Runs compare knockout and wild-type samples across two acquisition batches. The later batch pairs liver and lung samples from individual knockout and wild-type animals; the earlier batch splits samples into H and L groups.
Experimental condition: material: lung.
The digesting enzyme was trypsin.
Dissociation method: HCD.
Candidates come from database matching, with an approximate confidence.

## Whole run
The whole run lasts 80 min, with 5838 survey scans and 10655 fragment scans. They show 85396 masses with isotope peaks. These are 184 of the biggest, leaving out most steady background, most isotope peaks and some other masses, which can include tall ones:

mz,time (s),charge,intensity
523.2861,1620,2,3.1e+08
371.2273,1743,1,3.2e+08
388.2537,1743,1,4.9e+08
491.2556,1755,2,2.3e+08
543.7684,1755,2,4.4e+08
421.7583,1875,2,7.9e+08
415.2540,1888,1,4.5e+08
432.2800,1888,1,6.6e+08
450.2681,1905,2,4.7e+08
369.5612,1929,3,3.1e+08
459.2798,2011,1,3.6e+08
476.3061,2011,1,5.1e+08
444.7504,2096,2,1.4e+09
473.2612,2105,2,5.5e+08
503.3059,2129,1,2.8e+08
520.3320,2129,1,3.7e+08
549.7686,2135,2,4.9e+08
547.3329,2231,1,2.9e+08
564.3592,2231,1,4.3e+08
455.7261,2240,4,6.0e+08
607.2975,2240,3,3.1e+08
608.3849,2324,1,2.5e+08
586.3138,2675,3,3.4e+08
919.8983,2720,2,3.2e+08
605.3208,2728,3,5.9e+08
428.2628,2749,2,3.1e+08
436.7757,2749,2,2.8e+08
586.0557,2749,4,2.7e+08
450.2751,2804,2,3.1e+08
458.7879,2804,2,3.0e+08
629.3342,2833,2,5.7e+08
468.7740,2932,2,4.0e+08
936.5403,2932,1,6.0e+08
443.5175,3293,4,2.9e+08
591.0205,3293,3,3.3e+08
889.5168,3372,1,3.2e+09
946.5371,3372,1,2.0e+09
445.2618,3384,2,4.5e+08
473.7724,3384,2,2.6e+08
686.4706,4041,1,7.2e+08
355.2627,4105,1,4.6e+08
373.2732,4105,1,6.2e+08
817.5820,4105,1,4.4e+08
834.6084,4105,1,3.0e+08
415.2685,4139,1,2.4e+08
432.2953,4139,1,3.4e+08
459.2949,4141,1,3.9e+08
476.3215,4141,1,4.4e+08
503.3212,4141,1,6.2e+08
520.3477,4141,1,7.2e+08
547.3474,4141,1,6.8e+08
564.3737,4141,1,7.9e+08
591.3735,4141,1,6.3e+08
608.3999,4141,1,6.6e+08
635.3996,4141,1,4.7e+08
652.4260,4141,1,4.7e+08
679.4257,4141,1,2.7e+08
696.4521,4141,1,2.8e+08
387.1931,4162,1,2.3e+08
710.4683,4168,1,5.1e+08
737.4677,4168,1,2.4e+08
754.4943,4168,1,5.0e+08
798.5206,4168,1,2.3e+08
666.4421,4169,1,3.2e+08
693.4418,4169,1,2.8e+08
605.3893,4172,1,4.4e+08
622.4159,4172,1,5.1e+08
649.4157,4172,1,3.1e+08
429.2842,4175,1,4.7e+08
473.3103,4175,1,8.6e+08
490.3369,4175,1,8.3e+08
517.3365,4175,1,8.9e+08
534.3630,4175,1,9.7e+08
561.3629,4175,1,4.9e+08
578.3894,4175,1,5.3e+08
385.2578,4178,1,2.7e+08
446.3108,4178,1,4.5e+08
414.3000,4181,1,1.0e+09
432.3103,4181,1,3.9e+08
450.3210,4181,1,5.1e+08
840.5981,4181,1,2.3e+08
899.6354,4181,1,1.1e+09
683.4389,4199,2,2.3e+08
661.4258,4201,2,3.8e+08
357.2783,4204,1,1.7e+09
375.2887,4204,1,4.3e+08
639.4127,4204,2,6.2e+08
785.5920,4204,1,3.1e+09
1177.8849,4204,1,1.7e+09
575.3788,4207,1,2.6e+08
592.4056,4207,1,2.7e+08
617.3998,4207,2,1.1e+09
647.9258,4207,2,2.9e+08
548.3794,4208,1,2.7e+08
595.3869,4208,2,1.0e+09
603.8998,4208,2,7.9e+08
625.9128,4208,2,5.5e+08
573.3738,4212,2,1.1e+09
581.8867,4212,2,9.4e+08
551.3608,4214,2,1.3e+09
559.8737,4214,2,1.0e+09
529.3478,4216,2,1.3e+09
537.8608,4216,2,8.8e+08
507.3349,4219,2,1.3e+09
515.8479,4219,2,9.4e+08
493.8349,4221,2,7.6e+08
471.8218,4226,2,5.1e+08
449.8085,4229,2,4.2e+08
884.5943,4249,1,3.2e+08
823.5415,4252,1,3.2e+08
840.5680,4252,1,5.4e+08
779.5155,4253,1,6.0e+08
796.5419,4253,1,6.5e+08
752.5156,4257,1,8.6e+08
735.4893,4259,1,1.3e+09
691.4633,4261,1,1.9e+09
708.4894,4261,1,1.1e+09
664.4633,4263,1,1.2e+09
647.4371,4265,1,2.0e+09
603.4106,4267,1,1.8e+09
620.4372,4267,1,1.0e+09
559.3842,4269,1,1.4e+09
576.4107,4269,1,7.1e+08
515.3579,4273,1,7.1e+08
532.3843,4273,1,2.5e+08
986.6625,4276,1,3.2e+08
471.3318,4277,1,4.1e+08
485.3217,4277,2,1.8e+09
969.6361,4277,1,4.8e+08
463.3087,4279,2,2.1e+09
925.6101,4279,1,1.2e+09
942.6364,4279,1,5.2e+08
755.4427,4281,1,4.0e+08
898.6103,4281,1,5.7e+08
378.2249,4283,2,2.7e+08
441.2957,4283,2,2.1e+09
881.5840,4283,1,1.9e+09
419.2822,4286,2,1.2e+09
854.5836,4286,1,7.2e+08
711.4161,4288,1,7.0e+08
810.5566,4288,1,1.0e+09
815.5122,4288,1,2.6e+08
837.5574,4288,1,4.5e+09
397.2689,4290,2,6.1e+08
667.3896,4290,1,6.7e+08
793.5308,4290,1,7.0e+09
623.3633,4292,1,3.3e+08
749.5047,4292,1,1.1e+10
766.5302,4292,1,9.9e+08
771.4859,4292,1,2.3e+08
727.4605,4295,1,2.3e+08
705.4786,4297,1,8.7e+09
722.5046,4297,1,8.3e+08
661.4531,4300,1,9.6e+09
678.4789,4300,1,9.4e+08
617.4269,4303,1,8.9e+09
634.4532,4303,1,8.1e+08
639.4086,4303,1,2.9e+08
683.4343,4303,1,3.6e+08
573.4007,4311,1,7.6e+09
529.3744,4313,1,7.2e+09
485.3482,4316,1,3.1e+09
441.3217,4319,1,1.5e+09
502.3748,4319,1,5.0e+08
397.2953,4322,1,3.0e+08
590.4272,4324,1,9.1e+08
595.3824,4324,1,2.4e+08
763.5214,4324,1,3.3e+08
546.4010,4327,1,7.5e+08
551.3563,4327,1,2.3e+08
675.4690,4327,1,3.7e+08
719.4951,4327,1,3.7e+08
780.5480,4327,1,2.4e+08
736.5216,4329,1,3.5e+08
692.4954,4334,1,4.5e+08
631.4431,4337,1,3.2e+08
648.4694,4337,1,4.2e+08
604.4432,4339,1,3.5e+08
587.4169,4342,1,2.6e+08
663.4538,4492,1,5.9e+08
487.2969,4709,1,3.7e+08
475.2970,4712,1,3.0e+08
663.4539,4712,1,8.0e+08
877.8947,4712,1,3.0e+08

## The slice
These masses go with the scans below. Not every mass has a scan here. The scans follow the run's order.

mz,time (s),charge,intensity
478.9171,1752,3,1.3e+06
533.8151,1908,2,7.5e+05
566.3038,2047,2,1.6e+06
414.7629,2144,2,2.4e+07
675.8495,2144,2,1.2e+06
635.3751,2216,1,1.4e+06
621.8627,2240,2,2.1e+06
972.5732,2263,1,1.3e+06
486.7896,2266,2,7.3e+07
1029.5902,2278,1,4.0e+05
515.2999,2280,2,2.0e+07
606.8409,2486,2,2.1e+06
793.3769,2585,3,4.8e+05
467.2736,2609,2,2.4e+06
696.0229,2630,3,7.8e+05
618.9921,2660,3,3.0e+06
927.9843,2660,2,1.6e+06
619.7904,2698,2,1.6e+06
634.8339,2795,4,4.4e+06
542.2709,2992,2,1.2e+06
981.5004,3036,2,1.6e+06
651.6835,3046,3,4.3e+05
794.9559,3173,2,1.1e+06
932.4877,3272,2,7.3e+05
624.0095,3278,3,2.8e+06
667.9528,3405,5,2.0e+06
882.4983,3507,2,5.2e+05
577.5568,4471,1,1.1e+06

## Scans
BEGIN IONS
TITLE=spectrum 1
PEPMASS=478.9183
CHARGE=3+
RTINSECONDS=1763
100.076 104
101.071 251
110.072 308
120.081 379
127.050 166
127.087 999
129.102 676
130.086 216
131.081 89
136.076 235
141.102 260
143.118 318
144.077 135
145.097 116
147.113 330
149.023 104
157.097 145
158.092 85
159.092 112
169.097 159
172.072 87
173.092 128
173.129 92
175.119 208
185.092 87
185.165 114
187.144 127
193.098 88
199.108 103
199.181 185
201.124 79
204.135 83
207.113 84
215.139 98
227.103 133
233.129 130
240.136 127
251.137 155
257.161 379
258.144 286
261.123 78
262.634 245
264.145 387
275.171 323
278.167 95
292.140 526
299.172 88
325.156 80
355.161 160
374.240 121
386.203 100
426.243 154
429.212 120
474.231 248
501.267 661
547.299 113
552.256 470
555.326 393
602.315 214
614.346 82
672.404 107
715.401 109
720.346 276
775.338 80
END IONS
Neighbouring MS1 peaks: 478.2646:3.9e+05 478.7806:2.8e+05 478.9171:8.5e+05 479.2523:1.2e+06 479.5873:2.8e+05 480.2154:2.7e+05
Call: [+57.0215]-PHPYPALTPEQK
Probability: 65%
Alternative assignments: PH[+57.0215]PYPALTPEQK 10%
Peak identities, taking the likeliest candidate: [(147.11, "y1"), (275.17, "y2"), (501.27, "y4"), (251.14, "y4++"), (602.32, "y5"), (715.40, "y6"), (292.14, "b2"), (552.26, "b4"), (325.16, "b5++"), (720.35, "b6"), (129.10, "y1-H2O"), (130.09, "y1-NH3"), (257.16, "y2-H2O"), (258.14, "y2-NH3"), (386.20, "y3-H2O"), (127.09, "a1"), (264.15, "a2"), (141.10, "int. PA-CO"), (169.10, "int. PA"), (187.14, "int. LT-CO"), (199.11, "int. TP"), (215.14, "int. LT"), (227.10, "int. PE"), (233.13, "int. PY-CO"), (261.12, "int. PY"), (355.16, "int. PEQ"), (429.21, "int. PYPA"), (101.07, "imm(Q)"), (110.07, "imm(H)"), (136.08, "imm(Y)")]

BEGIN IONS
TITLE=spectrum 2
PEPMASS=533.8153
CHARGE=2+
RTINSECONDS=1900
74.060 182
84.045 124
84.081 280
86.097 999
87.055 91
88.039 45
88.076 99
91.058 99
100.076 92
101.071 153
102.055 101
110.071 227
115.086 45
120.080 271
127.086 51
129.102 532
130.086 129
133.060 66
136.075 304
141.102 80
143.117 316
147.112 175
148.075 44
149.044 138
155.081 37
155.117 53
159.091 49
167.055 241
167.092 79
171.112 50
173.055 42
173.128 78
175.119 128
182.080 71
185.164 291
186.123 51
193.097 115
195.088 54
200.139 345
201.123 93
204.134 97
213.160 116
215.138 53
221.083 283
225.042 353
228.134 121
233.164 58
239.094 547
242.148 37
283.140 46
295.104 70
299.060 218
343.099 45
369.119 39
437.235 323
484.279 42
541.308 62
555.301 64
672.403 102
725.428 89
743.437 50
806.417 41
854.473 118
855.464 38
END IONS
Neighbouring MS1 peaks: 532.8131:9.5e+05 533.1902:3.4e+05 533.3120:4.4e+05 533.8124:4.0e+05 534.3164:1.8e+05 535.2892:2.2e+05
Call: VLEALH[+57.0215]SIK
Probability: 70%
Peak identities: [(147.11, "y1"), (541.31, "y4"), (725.43, "y6"), (854.47, "y7"), (484.28, "y8++"), (213.16, "b2"), (129.10, "y1-H2O"), (130.09, "y1-NH3"), (185.16, "a2"), (84.05, "imm(E-H2O)"), (84.08, "imm(K-NH3)"), (86.10, "imm(L/I)"), (102.06, "imm(E)"), (110.07, "imm(H)")]

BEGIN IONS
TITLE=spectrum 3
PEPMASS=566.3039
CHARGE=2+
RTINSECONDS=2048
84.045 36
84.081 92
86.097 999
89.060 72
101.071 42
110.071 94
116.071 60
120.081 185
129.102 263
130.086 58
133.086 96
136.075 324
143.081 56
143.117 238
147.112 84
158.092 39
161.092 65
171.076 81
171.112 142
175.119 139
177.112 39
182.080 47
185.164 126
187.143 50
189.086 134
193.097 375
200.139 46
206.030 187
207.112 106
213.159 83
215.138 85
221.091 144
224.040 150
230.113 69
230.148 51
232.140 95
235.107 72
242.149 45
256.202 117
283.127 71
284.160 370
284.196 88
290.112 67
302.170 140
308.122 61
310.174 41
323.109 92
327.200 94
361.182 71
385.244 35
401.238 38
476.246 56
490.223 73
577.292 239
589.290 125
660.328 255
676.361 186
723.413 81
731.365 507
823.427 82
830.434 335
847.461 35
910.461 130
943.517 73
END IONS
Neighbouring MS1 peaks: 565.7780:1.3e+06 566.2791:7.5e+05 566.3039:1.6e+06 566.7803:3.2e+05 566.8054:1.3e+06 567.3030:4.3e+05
Call: STIVAAVEEGR
Probability: 99%
Peak identities: [(175.12, "y1"), (232.14, "y2"), (361.18, "y3"), (490.22, "y4"), (589.29, "y5"), (660.33, "y6"), (731.37, "y7"), (830.43, "y8"), (943.52, "y9"), (189.09, "b2"), (302.17, "b3"), (401.24, "b4"), (158.09, "y1-NH3"), (171.08, "b2-H2O"), (284.16, "b3-H2O"), (161.09, "a2"), (143.08, "int. AA"), (143.12, "int. VA-CO"), (171.11, "int. VA"), (185.16, "int. IV-CO"), (187.14, "int. TI-CO"), (213.16, "int. IV"), (215.14, "int. TI"), (242.15, "int. VAA"), (284.20, "int. IVA"), (385.24, "int. TIVA"), (84.05, "imm(E-H2O)"), (86.10, "imm(L/I)")]

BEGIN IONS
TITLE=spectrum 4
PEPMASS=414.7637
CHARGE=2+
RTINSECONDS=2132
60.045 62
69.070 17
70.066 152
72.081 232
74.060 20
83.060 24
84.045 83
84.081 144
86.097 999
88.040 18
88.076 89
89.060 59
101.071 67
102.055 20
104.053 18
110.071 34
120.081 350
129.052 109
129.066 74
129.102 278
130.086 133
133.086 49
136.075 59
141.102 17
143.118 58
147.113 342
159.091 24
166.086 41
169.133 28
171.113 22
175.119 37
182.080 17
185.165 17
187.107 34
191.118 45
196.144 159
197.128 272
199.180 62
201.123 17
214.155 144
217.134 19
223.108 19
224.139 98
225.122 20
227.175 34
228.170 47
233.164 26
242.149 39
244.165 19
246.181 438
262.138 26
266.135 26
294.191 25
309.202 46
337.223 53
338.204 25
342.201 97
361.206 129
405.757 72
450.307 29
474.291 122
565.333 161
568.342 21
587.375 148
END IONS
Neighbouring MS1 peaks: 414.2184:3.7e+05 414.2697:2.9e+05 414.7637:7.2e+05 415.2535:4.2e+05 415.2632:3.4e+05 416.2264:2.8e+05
Call: QILLDVK
Probability: 99%
Peak identities: [(147.11, "y1"), (246.18, "y2"), (361.21, "y3"), (474.29, "y4"), (587.38, "y5"), (294.19, "y5++"), (242.15, "b2"), (129.10, "y1-H2O"), (130.09, "y1-NH3"), (228.17, "y2-H2O"), (224.14, "b2-H2O"), (225.12, "b2-NH3"), (337.22, "b3-H2O"), (338.20, "b3-NH3"), (450.31, "b4-H2O"), (565.33, "b5-H2O"), (101.07, "a1"), (214.16, "a2"), (405.76, "p-H2O++"), (199.18, "int. IL-CO"), (227.18, "int. IL"), (342.20, "int. LLD"), (72.08, "imm(V)"), (84.05, "imm(Q-NH3)"), (84.08, "imm(K-NH3)"), (86.10, "imm(L/I)"), (88.04, "imm(D)")]

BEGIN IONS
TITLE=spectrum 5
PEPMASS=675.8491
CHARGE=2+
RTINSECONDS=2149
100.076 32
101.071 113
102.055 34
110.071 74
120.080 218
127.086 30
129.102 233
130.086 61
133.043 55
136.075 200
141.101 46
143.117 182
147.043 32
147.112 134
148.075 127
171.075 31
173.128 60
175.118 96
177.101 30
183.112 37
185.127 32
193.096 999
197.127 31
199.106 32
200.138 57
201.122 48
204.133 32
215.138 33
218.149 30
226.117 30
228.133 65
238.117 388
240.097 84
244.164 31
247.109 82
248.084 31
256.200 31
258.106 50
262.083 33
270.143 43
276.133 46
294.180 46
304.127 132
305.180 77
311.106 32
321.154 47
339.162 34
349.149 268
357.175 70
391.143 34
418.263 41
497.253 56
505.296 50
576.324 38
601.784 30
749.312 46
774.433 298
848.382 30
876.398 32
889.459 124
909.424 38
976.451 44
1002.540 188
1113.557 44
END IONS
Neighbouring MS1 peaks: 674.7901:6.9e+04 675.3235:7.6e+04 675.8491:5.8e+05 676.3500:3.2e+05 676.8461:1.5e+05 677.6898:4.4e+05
Call: [+57.0215]-YQLDPTASISAK
Probability: 75%
Peak identities: [(147.11, "y1"), (218.15, "y2"), (305.18, "y3"), (418.26, "y4"), (505.30, "y5"), (774.43, "y8"), (889.46, "y9"), (1002.54, "y10"), (349.15, "b2"), (129.10, "y1-H2O"), (130.09, "y1-NH3"), (200.14, "y2-H2O"), (201.12, "y2-NH3"), (193.10, "a1"), (321.15, "a2"), (199.11, "int. PT"), (270.14, "int. PTA"), (357.18, "int. QLD"), (101.07, "imm(Q)"), (136.08, "imm(Y)")]

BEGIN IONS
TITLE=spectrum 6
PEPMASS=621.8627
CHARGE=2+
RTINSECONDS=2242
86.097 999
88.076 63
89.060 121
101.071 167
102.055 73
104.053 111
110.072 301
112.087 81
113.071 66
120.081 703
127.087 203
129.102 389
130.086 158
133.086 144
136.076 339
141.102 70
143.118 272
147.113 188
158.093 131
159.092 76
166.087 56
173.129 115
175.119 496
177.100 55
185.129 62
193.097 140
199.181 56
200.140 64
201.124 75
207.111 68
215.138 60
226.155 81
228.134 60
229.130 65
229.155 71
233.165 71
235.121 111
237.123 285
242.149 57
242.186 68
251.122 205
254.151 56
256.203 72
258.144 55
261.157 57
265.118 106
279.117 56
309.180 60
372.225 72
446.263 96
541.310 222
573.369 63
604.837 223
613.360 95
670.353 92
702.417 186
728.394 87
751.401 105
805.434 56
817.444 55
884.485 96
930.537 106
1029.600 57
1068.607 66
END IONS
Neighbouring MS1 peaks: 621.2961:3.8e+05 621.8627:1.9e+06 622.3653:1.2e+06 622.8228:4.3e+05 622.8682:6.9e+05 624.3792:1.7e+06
Call: [+57.0215]-RVLDELTLAR
Probability: 85%
Peak identities: [(175.12, "y1"), (573.37, "y5"), (702.42, "y6"), (817.44, "y7"), (1029.60, "y9"), (541.31, "b4"), (670.35, "b5"), (884.49, "b7"), (1068.61, "b9"), (158.09, "y1-NH3"), (229.13, "y2-NH3"), (86.10, "imm(L/I)"), (102.06, "imm(E)"), (112.09, "imm(R-NH3)")]

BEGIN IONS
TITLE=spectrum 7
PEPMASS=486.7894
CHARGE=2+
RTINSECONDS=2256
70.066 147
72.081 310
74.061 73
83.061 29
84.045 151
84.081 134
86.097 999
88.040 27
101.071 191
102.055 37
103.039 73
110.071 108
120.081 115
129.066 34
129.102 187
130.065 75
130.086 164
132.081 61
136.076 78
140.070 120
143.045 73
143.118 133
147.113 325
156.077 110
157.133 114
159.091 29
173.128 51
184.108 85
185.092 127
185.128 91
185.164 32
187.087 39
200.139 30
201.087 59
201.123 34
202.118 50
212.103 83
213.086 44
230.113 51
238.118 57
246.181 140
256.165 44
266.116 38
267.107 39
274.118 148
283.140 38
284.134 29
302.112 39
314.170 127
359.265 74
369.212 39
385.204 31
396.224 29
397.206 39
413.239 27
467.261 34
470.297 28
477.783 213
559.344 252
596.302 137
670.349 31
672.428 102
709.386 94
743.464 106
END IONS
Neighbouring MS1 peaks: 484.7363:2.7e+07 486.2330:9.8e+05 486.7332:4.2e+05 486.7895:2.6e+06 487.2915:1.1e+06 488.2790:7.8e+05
Call: QTALAELVK
Probability: 99%
Peak identities: [(147.11, "y1"), (246.18, "y2"), (359.27, "y3"), (559.34, "y5"), (672.43, "y6"), (743.46, "y7"), (230.11, "b2"), (129.10, "y1-H2O"), (130.09, "y1-NH3"), (470.30, "y4-H2O"), (212.10, "b2-H2O"), (213.09, "b2-NH3"), (283.14, "b3-H2O"), (396.22, "b4-H2O"), (397.21, "b4-NH3"), (467.26, "b5-H2O"), (596.30, "b6-H2O"), (709.39, "b7-H2O"), (101.07, "a1"), (202.12, "a2"), (477.78, "p-H2O++"), (157.13, "int. AL-CO"), (185.13, "int. AL"), (201.09, "int. AE"), (256.17, "int. ALA"), (314.17, "int. LAE"), (385.20, "int. ALAE"), (413.24, "int. AELV"), (72.08, "imm(V)"), (74.06, "imm(T)"), (84.05, "imm(E-H2O)"), (84.08, "imm(K-NH3)"), (86.10, "imm(L/I)"), (102.06, "imm(E)")]

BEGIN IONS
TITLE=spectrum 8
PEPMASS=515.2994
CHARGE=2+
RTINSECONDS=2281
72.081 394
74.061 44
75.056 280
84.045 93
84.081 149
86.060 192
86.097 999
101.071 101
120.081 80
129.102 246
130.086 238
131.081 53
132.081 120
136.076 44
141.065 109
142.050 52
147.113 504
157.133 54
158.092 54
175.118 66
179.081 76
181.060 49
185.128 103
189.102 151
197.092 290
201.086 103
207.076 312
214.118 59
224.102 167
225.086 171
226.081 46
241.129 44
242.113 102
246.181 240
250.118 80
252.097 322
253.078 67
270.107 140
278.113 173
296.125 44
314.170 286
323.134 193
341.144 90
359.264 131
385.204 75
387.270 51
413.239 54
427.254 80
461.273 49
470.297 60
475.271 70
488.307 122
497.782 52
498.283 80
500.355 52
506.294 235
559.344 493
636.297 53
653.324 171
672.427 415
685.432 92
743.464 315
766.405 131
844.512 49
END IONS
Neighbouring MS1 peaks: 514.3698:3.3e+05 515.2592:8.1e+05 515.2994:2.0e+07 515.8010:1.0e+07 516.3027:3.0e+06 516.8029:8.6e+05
Compared with scan 7, the neutral mass is about 57.02 Da heavier. Shared peaks include scan 7's y1, y2, y3, y5, y6 and y7.
Call: [+57.0215]-QTALAELVK
Probability: 85%
Peak identities: [(147.11, "y1"), (246.18, "y2"), (359.26, "y3"), (488.31, "y4"), (559.34, "y5"), (672.43, "y6"), (743.46, "y7"), (844.51, "y8"), (129.10, "y1-H2O"), (130.09, "y1-NH3"), (470.30, "y4-H2O"), (270.11, "b2-NH3"), (341.14, "b3-NH3"), (653.32, "b6-H2O"), (766.41, "b7-H2O"), (158.09, "a1"), (506.29, "p-H2O++"), (157.13, "int. AL-CO"), (185.13, "int. AL"), (201.09, "int. AE"), (314.17, "int. LAE"), (385.20, "int. ALAE"), (413.24, "int. AELV"), (427.25, "int. LAEL"), (72.08, "imm(V)"), (74.06, "imm(T)"), (84.05, "imm(E-H2O)"), (84.08, "imm(K-NH3)"), (86.10, "imm(L/I)"), (101.07, "imm(Q)")]

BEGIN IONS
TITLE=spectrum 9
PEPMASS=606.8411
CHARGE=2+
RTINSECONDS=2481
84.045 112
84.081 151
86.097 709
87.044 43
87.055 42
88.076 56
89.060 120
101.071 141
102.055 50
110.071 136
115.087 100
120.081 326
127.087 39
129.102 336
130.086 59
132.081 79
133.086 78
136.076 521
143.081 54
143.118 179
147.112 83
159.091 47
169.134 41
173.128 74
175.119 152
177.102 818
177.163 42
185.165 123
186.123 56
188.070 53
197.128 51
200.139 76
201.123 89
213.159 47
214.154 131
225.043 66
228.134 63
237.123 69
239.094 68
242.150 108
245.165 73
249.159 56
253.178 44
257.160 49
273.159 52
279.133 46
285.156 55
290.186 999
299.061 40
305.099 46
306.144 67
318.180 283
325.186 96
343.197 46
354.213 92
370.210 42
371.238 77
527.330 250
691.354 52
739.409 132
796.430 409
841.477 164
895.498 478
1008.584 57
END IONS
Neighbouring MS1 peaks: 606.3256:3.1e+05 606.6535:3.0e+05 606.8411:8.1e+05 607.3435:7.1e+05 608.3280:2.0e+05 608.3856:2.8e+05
Call: [+57.0215]-FLVGPDGVPVR
Probability: 85%
Peak identities: [(175.12, "y1"), (371.24, "y3"), (527.33, "y5"), (739.41, "y7"), (370.21, "y7++"), (796.43, "y8"), (895.50, "y9"), (1008.58, "y10"), (318.18, "b2"), (257.16, "y2-NH3"), (354.21, "y3-NH3"), (177.10, "a1"), (290.19, "a2"), (169.13, "int. VP-CO"), (185.17, "int. LV-CO"), (197.13, "int. VP"), (213.16, "int. LV"), (86.10, "imm(L/I)"), (120.08, "imm(F)")]

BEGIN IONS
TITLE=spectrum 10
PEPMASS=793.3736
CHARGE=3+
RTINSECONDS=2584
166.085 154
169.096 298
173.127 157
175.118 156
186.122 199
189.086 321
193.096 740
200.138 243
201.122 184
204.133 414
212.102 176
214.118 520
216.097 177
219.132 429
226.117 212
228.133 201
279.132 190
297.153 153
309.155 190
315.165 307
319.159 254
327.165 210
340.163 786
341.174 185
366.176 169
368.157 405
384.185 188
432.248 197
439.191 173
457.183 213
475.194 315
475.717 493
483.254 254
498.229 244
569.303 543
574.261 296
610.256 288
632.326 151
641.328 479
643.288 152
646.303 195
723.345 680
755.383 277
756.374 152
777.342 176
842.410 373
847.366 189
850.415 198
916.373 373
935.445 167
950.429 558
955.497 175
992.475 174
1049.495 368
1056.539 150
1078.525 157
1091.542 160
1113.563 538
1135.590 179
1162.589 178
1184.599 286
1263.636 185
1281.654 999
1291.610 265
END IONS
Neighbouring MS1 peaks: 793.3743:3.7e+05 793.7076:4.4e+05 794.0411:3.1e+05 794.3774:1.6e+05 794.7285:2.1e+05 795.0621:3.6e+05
Call: [+57.0215]-VGTC[+57.0215]VSEGSYPAGTLSWHLDGK
Probability: 75%
Peak identities: [(204.13, "y2"), (319.16, "y3"), (432.25, "y4"), (569.30, "y5"), (755.38, "y6"), (842.41, "y7"), (955.50, "y8"), (1056.54, "y9"), (1113.56, "y10"), (1184.60, "y11"), (1281.65, "y12"), (641.33, "y12++"), (214.12, "b2"), (315.17, "b3"), (475.19, "b4"), (574.26, "b5"), (847.37, "b8"), (1263.64, "y12-H2O"), (632.33, "y12-H2O++"), (297.15, "b3-H2O"), (457.18, "b4-H2O"), (643.29, "b6-H2O"), (916.37, "b9-H2O"), (186.12, "a2"), (169.10, "int. PA"), (173.13, "int. LS-CO"), (201.12, "int. LS"), (226.12, "int. PAG"), (327.17, "int. PAGT"), (366.18, "int. HLD")]

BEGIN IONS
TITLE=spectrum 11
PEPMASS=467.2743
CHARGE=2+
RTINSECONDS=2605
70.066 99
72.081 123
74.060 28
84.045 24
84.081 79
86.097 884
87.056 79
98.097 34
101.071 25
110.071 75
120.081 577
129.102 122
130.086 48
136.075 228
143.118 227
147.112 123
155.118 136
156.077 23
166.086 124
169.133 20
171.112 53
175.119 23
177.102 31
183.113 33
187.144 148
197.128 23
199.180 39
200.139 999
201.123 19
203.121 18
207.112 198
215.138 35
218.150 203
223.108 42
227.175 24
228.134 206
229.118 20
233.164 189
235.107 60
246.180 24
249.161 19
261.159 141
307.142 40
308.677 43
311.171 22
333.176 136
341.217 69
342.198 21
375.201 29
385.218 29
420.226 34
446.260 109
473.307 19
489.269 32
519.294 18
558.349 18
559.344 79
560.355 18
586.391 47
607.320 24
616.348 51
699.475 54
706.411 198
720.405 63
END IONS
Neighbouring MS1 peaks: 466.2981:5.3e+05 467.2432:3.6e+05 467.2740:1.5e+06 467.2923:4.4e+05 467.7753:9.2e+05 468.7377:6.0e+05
Call: [+57.0215]-GLFIIDAK
Probability: 70%
Peak identities: [(147.11, "y1"), (218.15, "y2"), (333.18, "y3"), (446.26, "y4"), (559.34, "y5"), (706.41, "y6"), (228.13, "b2"), (375.20, "b3"), (129.10, "y1-H2O"), (130.09, "y1-NH3"), (201.12, "y2-NH3"), (87.06, "a1"), (200.14, "a2"), (199.18, "int. II-CO"), (227.18, "int. II"), (229.12, "int. ID"), (233.16, "int. LF-CO"), (261.16, "int. LF"), (489.27, "int. FIID"), (84.08, "imm(K-NH3)"), (86.10, "imm(L/I)"), (120.08, "imm(F)")]

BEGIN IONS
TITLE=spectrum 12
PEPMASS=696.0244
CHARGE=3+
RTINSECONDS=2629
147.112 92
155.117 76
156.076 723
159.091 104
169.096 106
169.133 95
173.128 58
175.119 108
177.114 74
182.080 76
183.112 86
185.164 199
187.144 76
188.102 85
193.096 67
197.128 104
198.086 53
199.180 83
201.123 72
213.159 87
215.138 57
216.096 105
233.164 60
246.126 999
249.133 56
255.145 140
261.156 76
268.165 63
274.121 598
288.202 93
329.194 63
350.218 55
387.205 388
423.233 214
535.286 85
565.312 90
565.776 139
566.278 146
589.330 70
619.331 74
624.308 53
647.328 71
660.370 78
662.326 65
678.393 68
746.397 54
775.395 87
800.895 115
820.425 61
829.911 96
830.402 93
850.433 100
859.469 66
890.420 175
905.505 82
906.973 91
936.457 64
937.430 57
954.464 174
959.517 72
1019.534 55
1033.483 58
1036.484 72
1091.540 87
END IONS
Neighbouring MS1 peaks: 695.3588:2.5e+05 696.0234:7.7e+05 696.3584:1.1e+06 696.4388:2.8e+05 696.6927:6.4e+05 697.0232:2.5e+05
Call: [+57.0215]-SAIVHLINYQDDAELATR
Probability: 70%
Peak identities: [(175.12, "y1"), (589.33, "y5"), (660.37, "y6"), (775.40, "y7"), (890.42, "y8"), (829.91, "y14++"), (216.10, "b2"), (565.31, "b5"), (678.39, "b6"), (329.19, "y3-H2O"), (198.09, "b2-H2O"), (647.33, "b11-H2O++"), (188.10, "a2")]

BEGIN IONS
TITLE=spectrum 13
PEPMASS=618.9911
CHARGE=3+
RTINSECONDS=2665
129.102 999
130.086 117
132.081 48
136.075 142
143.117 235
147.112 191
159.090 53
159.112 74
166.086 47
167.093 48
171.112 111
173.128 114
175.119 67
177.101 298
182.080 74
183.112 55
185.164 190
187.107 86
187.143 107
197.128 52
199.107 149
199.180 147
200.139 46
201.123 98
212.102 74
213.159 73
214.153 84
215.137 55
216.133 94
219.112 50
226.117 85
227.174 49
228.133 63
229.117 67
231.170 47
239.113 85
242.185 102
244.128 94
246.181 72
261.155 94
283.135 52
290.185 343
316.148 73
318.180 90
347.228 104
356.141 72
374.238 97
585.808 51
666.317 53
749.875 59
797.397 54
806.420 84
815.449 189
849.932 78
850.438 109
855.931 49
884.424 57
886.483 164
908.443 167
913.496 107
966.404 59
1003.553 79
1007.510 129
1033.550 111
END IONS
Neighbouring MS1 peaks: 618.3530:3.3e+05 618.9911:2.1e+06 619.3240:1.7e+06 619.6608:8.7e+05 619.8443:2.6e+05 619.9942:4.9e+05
Call: [+57.0215]-VSLDVNHFAPEELTVK
Probability: 90%
Peak identities: [(147.11, "y1"), (246.18, "y2"), (347.23, "y3"), (815.45, "y7"), (886.48, "y8"), (1033.55, "y9"), (585.81, "y10++"), (749.88, "y13++"), (806.42, "y14++"), (849.93, "y15++"), (244.13, "b2"), (130.09, "y1-NH3"), (226.12, "b2-H2O"), (129.10, "a1"), (216.13, "a2"), (316.15, "int. SLD"), (356.14, "int. PEE"), (850.44, "y15++ M+1")]

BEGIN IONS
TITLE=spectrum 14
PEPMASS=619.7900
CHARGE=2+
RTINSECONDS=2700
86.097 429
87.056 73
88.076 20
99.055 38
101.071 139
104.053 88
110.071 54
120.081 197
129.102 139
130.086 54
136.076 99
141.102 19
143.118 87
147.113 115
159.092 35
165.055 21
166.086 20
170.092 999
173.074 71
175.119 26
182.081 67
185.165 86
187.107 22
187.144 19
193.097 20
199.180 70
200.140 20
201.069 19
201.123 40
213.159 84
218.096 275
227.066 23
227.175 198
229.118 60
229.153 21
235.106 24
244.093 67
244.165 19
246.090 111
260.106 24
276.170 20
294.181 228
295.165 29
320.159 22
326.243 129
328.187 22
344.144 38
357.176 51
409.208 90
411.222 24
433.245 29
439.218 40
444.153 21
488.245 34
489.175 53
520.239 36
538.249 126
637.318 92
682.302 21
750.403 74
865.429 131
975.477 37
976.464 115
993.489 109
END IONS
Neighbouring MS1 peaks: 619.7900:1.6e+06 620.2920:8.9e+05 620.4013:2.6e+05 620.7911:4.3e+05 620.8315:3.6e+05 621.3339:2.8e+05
Call: NMQDLVEDFK
Probability: 85%
Peak identities: [(147.11, "y1"), (294.18, "y2"), (409.21, "y3"), (538.25, "y4"), (637.32, "y5"), (750.40, "y6"), (865.43, "y7"), (993.49, "y8"), (246.09, "b2"), (489.18, "b4"), (129.10, "y1-H2O"), (130.09, "y1-NH3"), (276.17, "y2-H2O"), (520.24, "y4-H2O"), (975.48, "y8-H2O"), (976.46, "y8-NH3"), (488.25, "y8-H2O++"), (87.06, "a1"), (218.10, "a2"), (185.17, "int. LV-CO"), (201.12, "int. DL-CO"), (213.16, "int. LV"), (229.12, "int. DL"), (244.09, "int. QD"), (260.11, "int. MQ"), (328.19, "int. DLV"), (344.14, "int. VED"), (357.18, "int. QDL"), (86.10, "imm(L/I)"), (101.07, "imm(Q)"), (104.05, "imm(M)"), (120.08, "imm(F)")]

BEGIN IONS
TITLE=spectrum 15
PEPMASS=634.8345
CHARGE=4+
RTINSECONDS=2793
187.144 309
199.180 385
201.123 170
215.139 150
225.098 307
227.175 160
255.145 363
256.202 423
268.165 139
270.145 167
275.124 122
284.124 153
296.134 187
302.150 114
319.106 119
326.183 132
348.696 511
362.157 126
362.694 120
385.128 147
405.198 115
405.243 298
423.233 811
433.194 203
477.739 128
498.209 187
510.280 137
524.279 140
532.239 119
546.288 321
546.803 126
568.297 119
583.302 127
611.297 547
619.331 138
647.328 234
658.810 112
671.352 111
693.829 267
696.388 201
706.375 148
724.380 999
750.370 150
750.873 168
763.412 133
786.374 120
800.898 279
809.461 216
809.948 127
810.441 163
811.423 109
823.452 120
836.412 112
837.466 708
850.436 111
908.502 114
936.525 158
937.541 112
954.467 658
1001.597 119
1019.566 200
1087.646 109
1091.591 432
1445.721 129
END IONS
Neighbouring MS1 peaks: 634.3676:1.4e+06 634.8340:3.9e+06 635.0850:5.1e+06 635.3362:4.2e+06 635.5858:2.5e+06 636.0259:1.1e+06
Call: LLSHC[+57.0215]LLVTLASHHPADFTPAVH
Probability: 99%
Peak identities: [(255.15, "y2"), (326.18, "y3"), (423.23, "y4"), (524.28, "y5"), (671.35, "y6"), (786.37, "y7"), (954.47, "y9"), (477.74, "y9++"), (693.83, "y13++"), (750.37, "y14++"), (800.90, "y15++"), (850.44, "y16++"), (227.18, "b2"), (611.30, "b5"), (724.38, "b6"), (362.69, "b6++"), (837.47, "b7"), (936.53, "b8"), (706.38, "b6-H2O"), (1019.57, "b9-H2O"), (510.28, "b9-H2O++"), (199.18, "a2"), (583.30, "a5"), (696.39, "a6"), (187.14, "int. TL-CO"), (201.12, "int. LS"), (215.14, "int. TL"), (225.10, "int. SH"), (268.17, "int. PAV"), (270.15, "int. TPA"), (275.12, "int. HH"), (284.12, "int. PAD"), (296.13, "int. ASH"), (362.16, "int. SHH"), (385.13, "int. SHC[+57.0215]"), (433.19, "int. ASHH"), (498.21, "int. LSHC[+57.0215]"), (532.24, "int. PADFT"), (750.87, "y14++ M+1")]

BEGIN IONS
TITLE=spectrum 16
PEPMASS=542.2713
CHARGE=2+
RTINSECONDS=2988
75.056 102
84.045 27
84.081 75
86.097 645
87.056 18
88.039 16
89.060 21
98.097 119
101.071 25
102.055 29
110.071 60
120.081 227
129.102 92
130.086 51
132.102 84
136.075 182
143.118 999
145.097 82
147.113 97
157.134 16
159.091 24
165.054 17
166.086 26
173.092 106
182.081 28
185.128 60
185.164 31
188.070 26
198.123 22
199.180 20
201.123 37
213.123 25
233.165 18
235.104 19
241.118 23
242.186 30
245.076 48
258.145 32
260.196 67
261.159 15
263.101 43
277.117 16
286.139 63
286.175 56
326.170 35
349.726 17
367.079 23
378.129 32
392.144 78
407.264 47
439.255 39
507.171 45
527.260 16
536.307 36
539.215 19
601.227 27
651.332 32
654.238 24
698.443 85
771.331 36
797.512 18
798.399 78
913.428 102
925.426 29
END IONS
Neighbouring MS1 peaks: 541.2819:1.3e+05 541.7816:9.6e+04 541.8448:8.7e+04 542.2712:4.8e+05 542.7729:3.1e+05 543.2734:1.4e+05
Call: [+57.0215]-IDFDEFLK
Probability: 90%
Peak identities: [(147.11, "y1"), (260.20, "y2"), (407.26, "y3"), (536.31, "y4"), (651.33, "y5"), (326.17, "y5++"), (798.40, "y6"), (913.43, "y7"), (286.14, "b2"), (129.10, "y1-H2O"), (130.09, "y1-NH3"), (242.19, "y2-H2O"), (143.12, "a1"), (258.15, "a2"), (233.17, "int. FL-CO"), (245.08, "int. DE"), (261.16, "int. FL"), (263.10, "int. DF"), (277.12, "int. EF"), (378.13, "int. DFD"), (392.14, "int. FDE"), (507.17, "int. DFDE"), (539.22, "int. FDEF"), (84.05, "imm(E-H2O)"), (84.08, "imm(K-NH3)"), (86.10, "imm(L/I)"), (88.04, "imm(D)"), (102.06, "imm(E)"), (120.08, "imm(F)")]

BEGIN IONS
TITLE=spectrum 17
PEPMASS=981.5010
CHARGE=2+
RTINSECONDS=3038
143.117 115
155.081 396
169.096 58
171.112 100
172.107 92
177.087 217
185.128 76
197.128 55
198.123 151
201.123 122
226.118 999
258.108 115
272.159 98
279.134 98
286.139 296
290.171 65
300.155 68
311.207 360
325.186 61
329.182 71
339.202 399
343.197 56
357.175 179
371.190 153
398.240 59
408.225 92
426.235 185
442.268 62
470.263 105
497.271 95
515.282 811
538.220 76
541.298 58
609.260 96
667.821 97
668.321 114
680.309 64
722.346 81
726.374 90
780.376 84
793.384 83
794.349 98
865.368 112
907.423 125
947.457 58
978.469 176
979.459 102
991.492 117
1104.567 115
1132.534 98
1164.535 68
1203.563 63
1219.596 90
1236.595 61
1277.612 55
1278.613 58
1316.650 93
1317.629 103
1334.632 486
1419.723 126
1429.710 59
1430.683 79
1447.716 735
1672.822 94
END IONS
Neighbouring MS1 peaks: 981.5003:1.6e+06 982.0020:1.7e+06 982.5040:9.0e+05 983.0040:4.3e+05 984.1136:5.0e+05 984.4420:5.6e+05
Call: VADALANAAGHLDDLPGALSA
Probability: 99%
Peak identities: [(177.09, "y2"), (290.17, "y3"), (515.28, "y6"), (171.11, "b2"), (286.14, "b3"), (357.18, "b4"), (470.26, "b5"), (541.30, "b6"), (726.37, "b8"), (991.49, "b11"), (1104.57, "b12"), (1219.60, "b13"), (1334.63, "b14"), (667.82, "b14++"), (1447.72, "b15"), (1672.82, "b18"), (272.16, "y3-H2O"), (343.20, "y4-H2O"), (497.27, "y6-H2O"), (780.38, "b9-NH3"), (1429.71, "b15-H2O"), (1430.68, "b15-NH3"), (143.12, "a2"), (329.18, "a4"), (442.27, "a5"), (1419.72, "a15"), (155.08, "int. PG"), (185.13, "int. AL"), (201.12, "int. LS"), (226.12, "int. PGA"), (258.11, "int. ADA"), (300.16, "int. DAL"), (339.20, "int. LPGA"), (371.19, "int. ADAL"), (426.24, "int. PGALS"), (668.32, "b14++ M+1")]

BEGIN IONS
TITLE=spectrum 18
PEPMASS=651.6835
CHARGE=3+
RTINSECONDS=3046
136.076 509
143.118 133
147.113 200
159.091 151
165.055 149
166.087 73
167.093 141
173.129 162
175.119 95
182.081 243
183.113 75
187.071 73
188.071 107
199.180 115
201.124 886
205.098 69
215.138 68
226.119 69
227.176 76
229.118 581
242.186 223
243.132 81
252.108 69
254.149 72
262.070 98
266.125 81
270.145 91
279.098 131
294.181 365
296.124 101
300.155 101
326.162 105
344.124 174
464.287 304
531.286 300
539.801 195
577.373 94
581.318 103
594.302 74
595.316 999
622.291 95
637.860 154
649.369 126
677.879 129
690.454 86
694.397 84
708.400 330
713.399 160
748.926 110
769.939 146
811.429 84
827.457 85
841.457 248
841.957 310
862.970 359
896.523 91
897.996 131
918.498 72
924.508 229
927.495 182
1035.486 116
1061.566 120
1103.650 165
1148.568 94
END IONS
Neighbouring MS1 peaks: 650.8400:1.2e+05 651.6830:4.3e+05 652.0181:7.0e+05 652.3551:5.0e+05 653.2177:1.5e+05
Call: VEADLAGH[+57.0215]GQEVLIGLFK
Probability: 75%
Peak identities: [(147.11, "y1"), (294.18, "y2"), (464.29, "y4"), (577.37, "y5"), (690.45, "y6"), (1103.65, "y10"), (649.37, "y11++"), (677.88, "y12++"), (713.40, "y13++"), (769.94, "y14++"), (827.46, "y15++"), (862.97, "y16++"), (927.50, "y17++"), (229.12, "b2"), (300.16, "b3"), (1035.49, "b10"), (918.50, "y17-H2O++"), (201.12, "a2")]

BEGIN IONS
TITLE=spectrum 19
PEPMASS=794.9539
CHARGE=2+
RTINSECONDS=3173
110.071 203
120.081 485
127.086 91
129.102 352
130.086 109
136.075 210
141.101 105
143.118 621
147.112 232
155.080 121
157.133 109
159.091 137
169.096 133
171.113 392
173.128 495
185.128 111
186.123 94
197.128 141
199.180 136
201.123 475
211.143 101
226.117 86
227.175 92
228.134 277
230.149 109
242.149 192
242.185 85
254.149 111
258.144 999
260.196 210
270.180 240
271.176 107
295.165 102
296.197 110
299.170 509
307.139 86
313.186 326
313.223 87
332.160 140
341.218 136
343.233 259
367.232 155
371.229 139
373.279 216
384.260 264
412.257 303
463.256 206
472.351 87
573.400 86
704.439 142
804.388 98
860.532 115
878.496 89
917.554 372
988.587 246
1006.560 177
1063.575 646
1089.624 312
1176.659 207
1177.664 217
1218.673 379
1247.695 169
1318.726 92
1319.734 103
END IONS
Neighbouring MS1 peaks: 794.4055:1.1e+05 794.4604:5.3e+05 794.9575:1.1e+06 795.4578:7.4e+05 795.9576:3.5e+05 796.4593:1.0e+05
Call: SLGIETAGGVMTVLIK
Probability: 90%
Alternative assignments: SLGLETAGGVMTVLIK 10%
Peak identities, taking the likeliest candidate: [(147.11, "y1"), (260.20, "y2"), (373.28, "y3"), (472.35, "y4"), (573.40, "y5"), (704.44, "y6"), (860.53, "y8"), (917.55, "y9"), (988.59, "y10"), (1089.62, "y11"), (1218.67, "y12"), (201.12, "b2"), (258.14, "b3"), (371.23, "b4"), (129.10, "y1-H2O"), (130.09, "y1-NH3"), (242.19, "y2-H2O"), (173.13, "a2"), (230.15, "a3"), (343.23, "a4")]

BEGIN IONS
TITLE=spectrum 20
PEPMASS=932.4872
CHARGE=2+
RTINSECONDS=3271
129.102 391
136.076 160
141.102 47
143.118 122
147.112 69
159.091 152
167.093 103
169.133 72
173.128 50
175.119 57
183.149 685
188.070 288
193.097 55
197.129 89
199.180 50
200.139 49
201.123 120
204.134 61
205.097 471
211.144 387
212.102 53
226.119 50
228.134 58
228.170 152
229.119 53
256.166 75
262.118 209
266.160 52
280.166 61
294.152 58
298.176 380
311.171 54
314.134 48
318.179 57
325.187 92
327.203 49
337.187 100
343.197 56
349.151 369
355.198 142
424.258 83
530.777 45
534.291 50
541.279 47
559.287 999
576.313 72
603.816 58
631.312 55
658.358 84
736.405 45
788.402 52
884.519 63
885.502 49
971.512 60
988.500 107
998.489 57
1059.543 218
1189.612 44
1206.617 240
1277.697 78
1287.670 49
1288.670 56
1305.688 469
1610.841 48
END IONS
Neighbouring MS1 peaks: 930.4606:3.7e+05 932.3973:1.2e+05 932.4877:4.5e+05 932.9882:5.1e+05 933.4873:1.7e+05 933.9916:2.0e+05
Call: KIGYNPDTVAFVPISGW
Probability: 99%
Peak identities: [(205.10, "y1"), (262.12, "y2"), (349.15, "y3"), (559.29, "y5"), (658.36, "y6"), (1288.67, "y12"), (576.31, "b5"), (788.40, "b7"), (988.50, "b9"), (1059.54, "b10"), (1206.62, "b11"), (603.82, "b11++"), (1305.69, "b12"), (541.28, "y5-H2O"), (1189.61, "b11-NH3"), (1287.67, "b12-H2O"), (1277.70, "a12"), (169.13, "int. VP-CO"), (173.13, "int. TV-CO"), (183.15, "int. PI-CO"), (197.13, "int. VP"), (201.12, "int. TV"), (211.14, "int. PI"), (212.10, "int. NP"), (280.17, "int. PIS-H2O"), (298.18, "int. PIS"), (314.13, "int. PDT"), (318.18, "int. VAF"), (355.20, "int. PISG"), (631.31, "int. PDTVAF"), (136.08, "imm(Y)"), (159.09, "imm(W)")]

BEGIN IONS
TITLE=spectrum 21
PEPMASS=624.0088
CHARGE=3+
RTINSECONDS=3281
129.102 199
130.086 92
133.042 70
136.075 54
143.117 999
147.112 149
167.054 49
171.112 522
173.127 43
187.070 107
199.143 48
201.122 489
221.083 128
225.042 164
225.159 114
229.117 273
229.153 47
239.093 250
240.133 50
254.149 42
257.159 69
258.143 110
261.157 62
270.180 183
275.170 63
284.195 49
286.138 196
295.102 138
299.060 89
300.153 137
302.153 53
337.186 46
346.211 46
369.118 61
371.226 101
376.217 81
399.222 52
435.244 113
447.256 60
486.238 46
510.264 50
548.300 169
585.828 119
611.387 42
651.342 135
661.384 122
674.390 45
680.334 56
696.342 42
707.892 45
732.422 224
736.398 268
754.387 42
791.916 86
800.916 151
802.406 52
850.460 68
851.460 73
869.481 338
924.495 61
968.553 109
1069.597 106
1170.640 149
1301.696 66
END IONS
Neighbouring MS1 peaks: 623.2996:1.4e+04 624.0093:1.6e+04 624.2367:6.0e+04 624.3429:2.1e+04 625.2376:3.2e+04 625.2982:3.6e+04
Call: GIVEGLMTTVHAITATQK
Probability: 99%
Peak identities: [(147.11, "y1"), (275.17, "y2"), (376.22, "y3"), (447.26, "y4"), (548.30, "y5"), (661.38, "y6"), (732.42, "y7"), (869.48, "y8"), (435.24, "y8++"), (968.55, "y9"), (1069.60, "y10"), (1170.64, "y11"), (585.83, "y11++"), (651.34, "y12++"), (707.89, "y13++"), (736.40, "y14++"), (800.92, "y15++"), (850.46, "y16++"), (171.11, "b2"), (270.18, "b3"), (399.22, "b4"), (129.10, "y1-H2O"), (130.09, "y1-NH3"), (257.16, "y2-H2O"), (258.14, "y2-NH3"), (851.46, "y8-H2O"), (791.92, "y15-H2O++"), (143.12, "a2"), (371.23, "a4"), (173.13, "int. TV-CO"), (187.07, "int. EG"), (201.12, "int. TV"), (229.12, "int. VE"), (286.14, "int. VEG"), (300.15, "int. EGL"), (302.15, "int. GLM")]

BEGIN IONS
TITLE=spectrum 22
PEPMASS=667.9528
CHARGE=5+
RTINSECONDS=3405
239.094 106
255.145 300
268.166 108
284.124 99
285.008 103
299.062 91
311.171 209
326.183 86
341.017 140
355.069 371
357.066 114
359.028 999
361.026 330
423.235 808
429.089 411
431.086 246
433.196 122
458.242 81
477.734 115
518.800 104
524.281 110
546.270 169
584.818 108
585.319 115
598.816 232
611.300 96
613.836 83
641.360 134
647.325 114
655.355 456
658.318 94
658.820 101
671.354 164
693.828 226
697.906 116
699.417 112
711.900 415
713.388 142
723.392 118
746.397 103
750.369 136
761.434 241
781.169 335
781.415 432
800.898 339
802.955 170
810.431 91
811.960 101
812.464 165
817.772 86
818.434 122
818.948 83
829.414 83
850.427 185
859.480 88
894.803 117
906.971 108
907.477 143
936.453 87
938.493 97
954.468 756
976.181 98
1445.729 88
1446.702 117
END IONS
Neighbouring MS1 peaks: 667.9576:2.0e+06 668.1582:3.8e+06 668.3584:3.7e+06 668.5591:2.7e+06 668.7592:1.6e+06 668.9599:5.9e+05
Compared with scan 15, the neutral mass is about 799.42 Da heavier. The peaks in common include scan 15's y5, y6, y9, y9++, y13++, y14++, y15++ and y16++.
Call: VDPVNFKLLSHC[+57.0215]LLVTLASHHPADFTPAVH
Probability: 90%
Peak identities: [(255.15, "y2"), (326.18, "y3"), (423.24, "y4"), (524.28, "y5"), (671.35, "y6"), (954.47, "y9"), (477.73, "y9++"), (546.27, "y10++"), (658.32, "y12++"), (693.83, "y13++"), (750.37, "y14++"), (800.90, "y15++"), (850.43, "y16++"), (906.97, "y17++"), (818.95, "b14++"), (936.45, "y9-H2O"), (810.43, "b14-NH3++"), (859.48, "b15-H2O++"), (268.17, "int. PAV"), (284.12, "int. PAD"), (311.17, "int. PVN"), (433.20, "int. ASHH"), (458.24, "int. PVNF"), (699.42, "int. PVNFKL"), (658.82, "y12++ M+1"), (907.48, "y17++ M+1")]

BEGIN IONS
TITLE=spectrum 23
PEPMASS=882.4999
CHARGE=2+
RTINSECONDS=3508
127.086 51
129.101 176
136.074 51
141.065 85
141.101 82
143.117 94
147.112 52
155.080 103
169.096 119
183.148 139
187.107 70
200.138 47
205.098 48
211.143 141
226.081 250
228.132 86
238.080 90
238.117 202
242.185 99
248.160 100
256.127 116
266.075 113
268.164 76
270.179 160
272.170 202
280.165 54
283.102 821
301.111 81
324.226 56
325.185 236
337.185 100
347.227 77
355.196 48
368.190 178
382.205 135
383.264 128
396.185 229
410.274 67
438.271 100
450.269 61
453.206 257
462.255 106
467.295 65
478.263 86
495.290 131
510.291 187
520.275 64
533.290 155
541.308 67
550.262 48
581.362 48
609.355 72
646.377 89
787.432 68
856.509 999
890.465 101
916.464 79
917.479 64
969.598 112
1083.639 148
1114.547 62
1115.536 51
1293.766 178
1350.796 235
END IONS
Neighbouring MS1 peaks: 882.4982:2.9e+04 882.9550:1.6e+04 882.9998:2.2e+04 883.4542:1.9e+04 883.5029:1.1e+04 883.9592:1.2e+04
Call: E[+57.0215]GGLGPLNIPLLADVTK
Probability: 40%
Alternative assignments: [+57.0215]-EGGLGPLNIPLLADVTK 5%
Peak identities, taking the likeliest candidate: [(147.11, "y1"), (248.16, "y2"), (347.23, "y3"), (462.26, "y4"), (533.29, "y5"), (646.38, "y6"), (856.51, "y8"), (969.60, "y9"), (1083.64, "y10"), (1293.77, "y12"), (1350.80, "y13"), (301.11, "b3"), (129.10, "y1-H2O"), (226.08, "b2-H2O"), (283.10, "b3-H2O"), (396.19, "b4-H2O"), (453.21, "b5-H2O"), (550.26, "b6-H2O"), (890.47, "b9-H2O"), (127.09, "int. GP-CO"), (155.08, "int. GP"), (183.15, "int. PL-CO"), (200.14, "int. LN-CO"), (211.14, "int. PL"), (228.13, "int. LN"), (268.16, "int. LGP"), (324.23, "int. IPL"), (325.19, "int. PLN"), (382.21, "int. GPLN"), (438.27, "int. PLNI"), (510.29, "int. PLLAD"), (609.36, "int. PLLADV")]

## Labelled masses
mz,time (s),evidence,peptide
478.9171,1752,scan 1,[+57.0215]-PHPYPALTPEQK (uncertain)
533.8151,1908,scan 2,VLEALH[+57.0215]SIK (uncertain)
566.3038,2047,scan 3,STIVAAVEEGR
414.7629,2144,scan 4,QILLDVK
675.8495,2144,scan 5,[+57.0215]-YQLDPTASISAK (uncertain)
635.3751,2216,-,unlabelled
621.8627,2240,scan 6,[+57.0215]-RVLDELTLAR
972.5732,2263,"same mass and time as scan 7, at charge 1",QTALAELVK
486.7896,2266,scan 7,QTALAELVK
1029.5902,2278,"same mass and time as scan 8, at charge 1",[+57.0215]-QTALAELVK
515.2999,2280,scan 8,[+57.0215]-QTALAELVK
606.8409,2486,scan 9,[+57.0215]-FLVGPDGVPVR
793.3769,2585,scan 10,[+57.0215]-VGTC[+57.0215]VSEGSYPAGTLSWHLDGK (uncertain)
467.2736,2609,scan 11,[+57.0215]-GLFIIDAK (uncertain)
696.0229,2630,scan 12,[+57.0215]-SAIVHLINYQDDAELATR (uncertain)
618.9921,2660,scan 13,[+57.0215]-VSLDVNHFAPEELTVK
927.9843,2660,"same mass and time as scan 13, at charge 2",[+57.0215]-VSLDVNHFAPEELTVK
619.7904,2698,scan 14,NMQDLVEDFK
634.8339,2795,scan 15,LLSHC[+57.0215]LLVTLASHHPADFTPAVH
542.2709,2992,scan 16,[+57.0215]-IDFDEFLK
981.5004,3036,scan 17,VADALANAAGHLDDLPGALSA
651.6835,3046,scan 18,VEADLAGH[+57.0215]GQEVLIGLFK (uncertain)
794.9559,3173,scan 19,SLGIETAGGVMTVLIK
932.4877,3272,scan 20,KIGYNPDTVAFVPISGW
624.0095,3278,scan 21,GIVEGLMTTVHAITATQK
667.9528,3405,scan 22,VDPVNFKLLSHC[+57.0215]LLVTLASHHPADFTPAVH
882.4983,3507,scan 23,E[+57.0215]GGLGPLNIPLLADVTK (only a guess)
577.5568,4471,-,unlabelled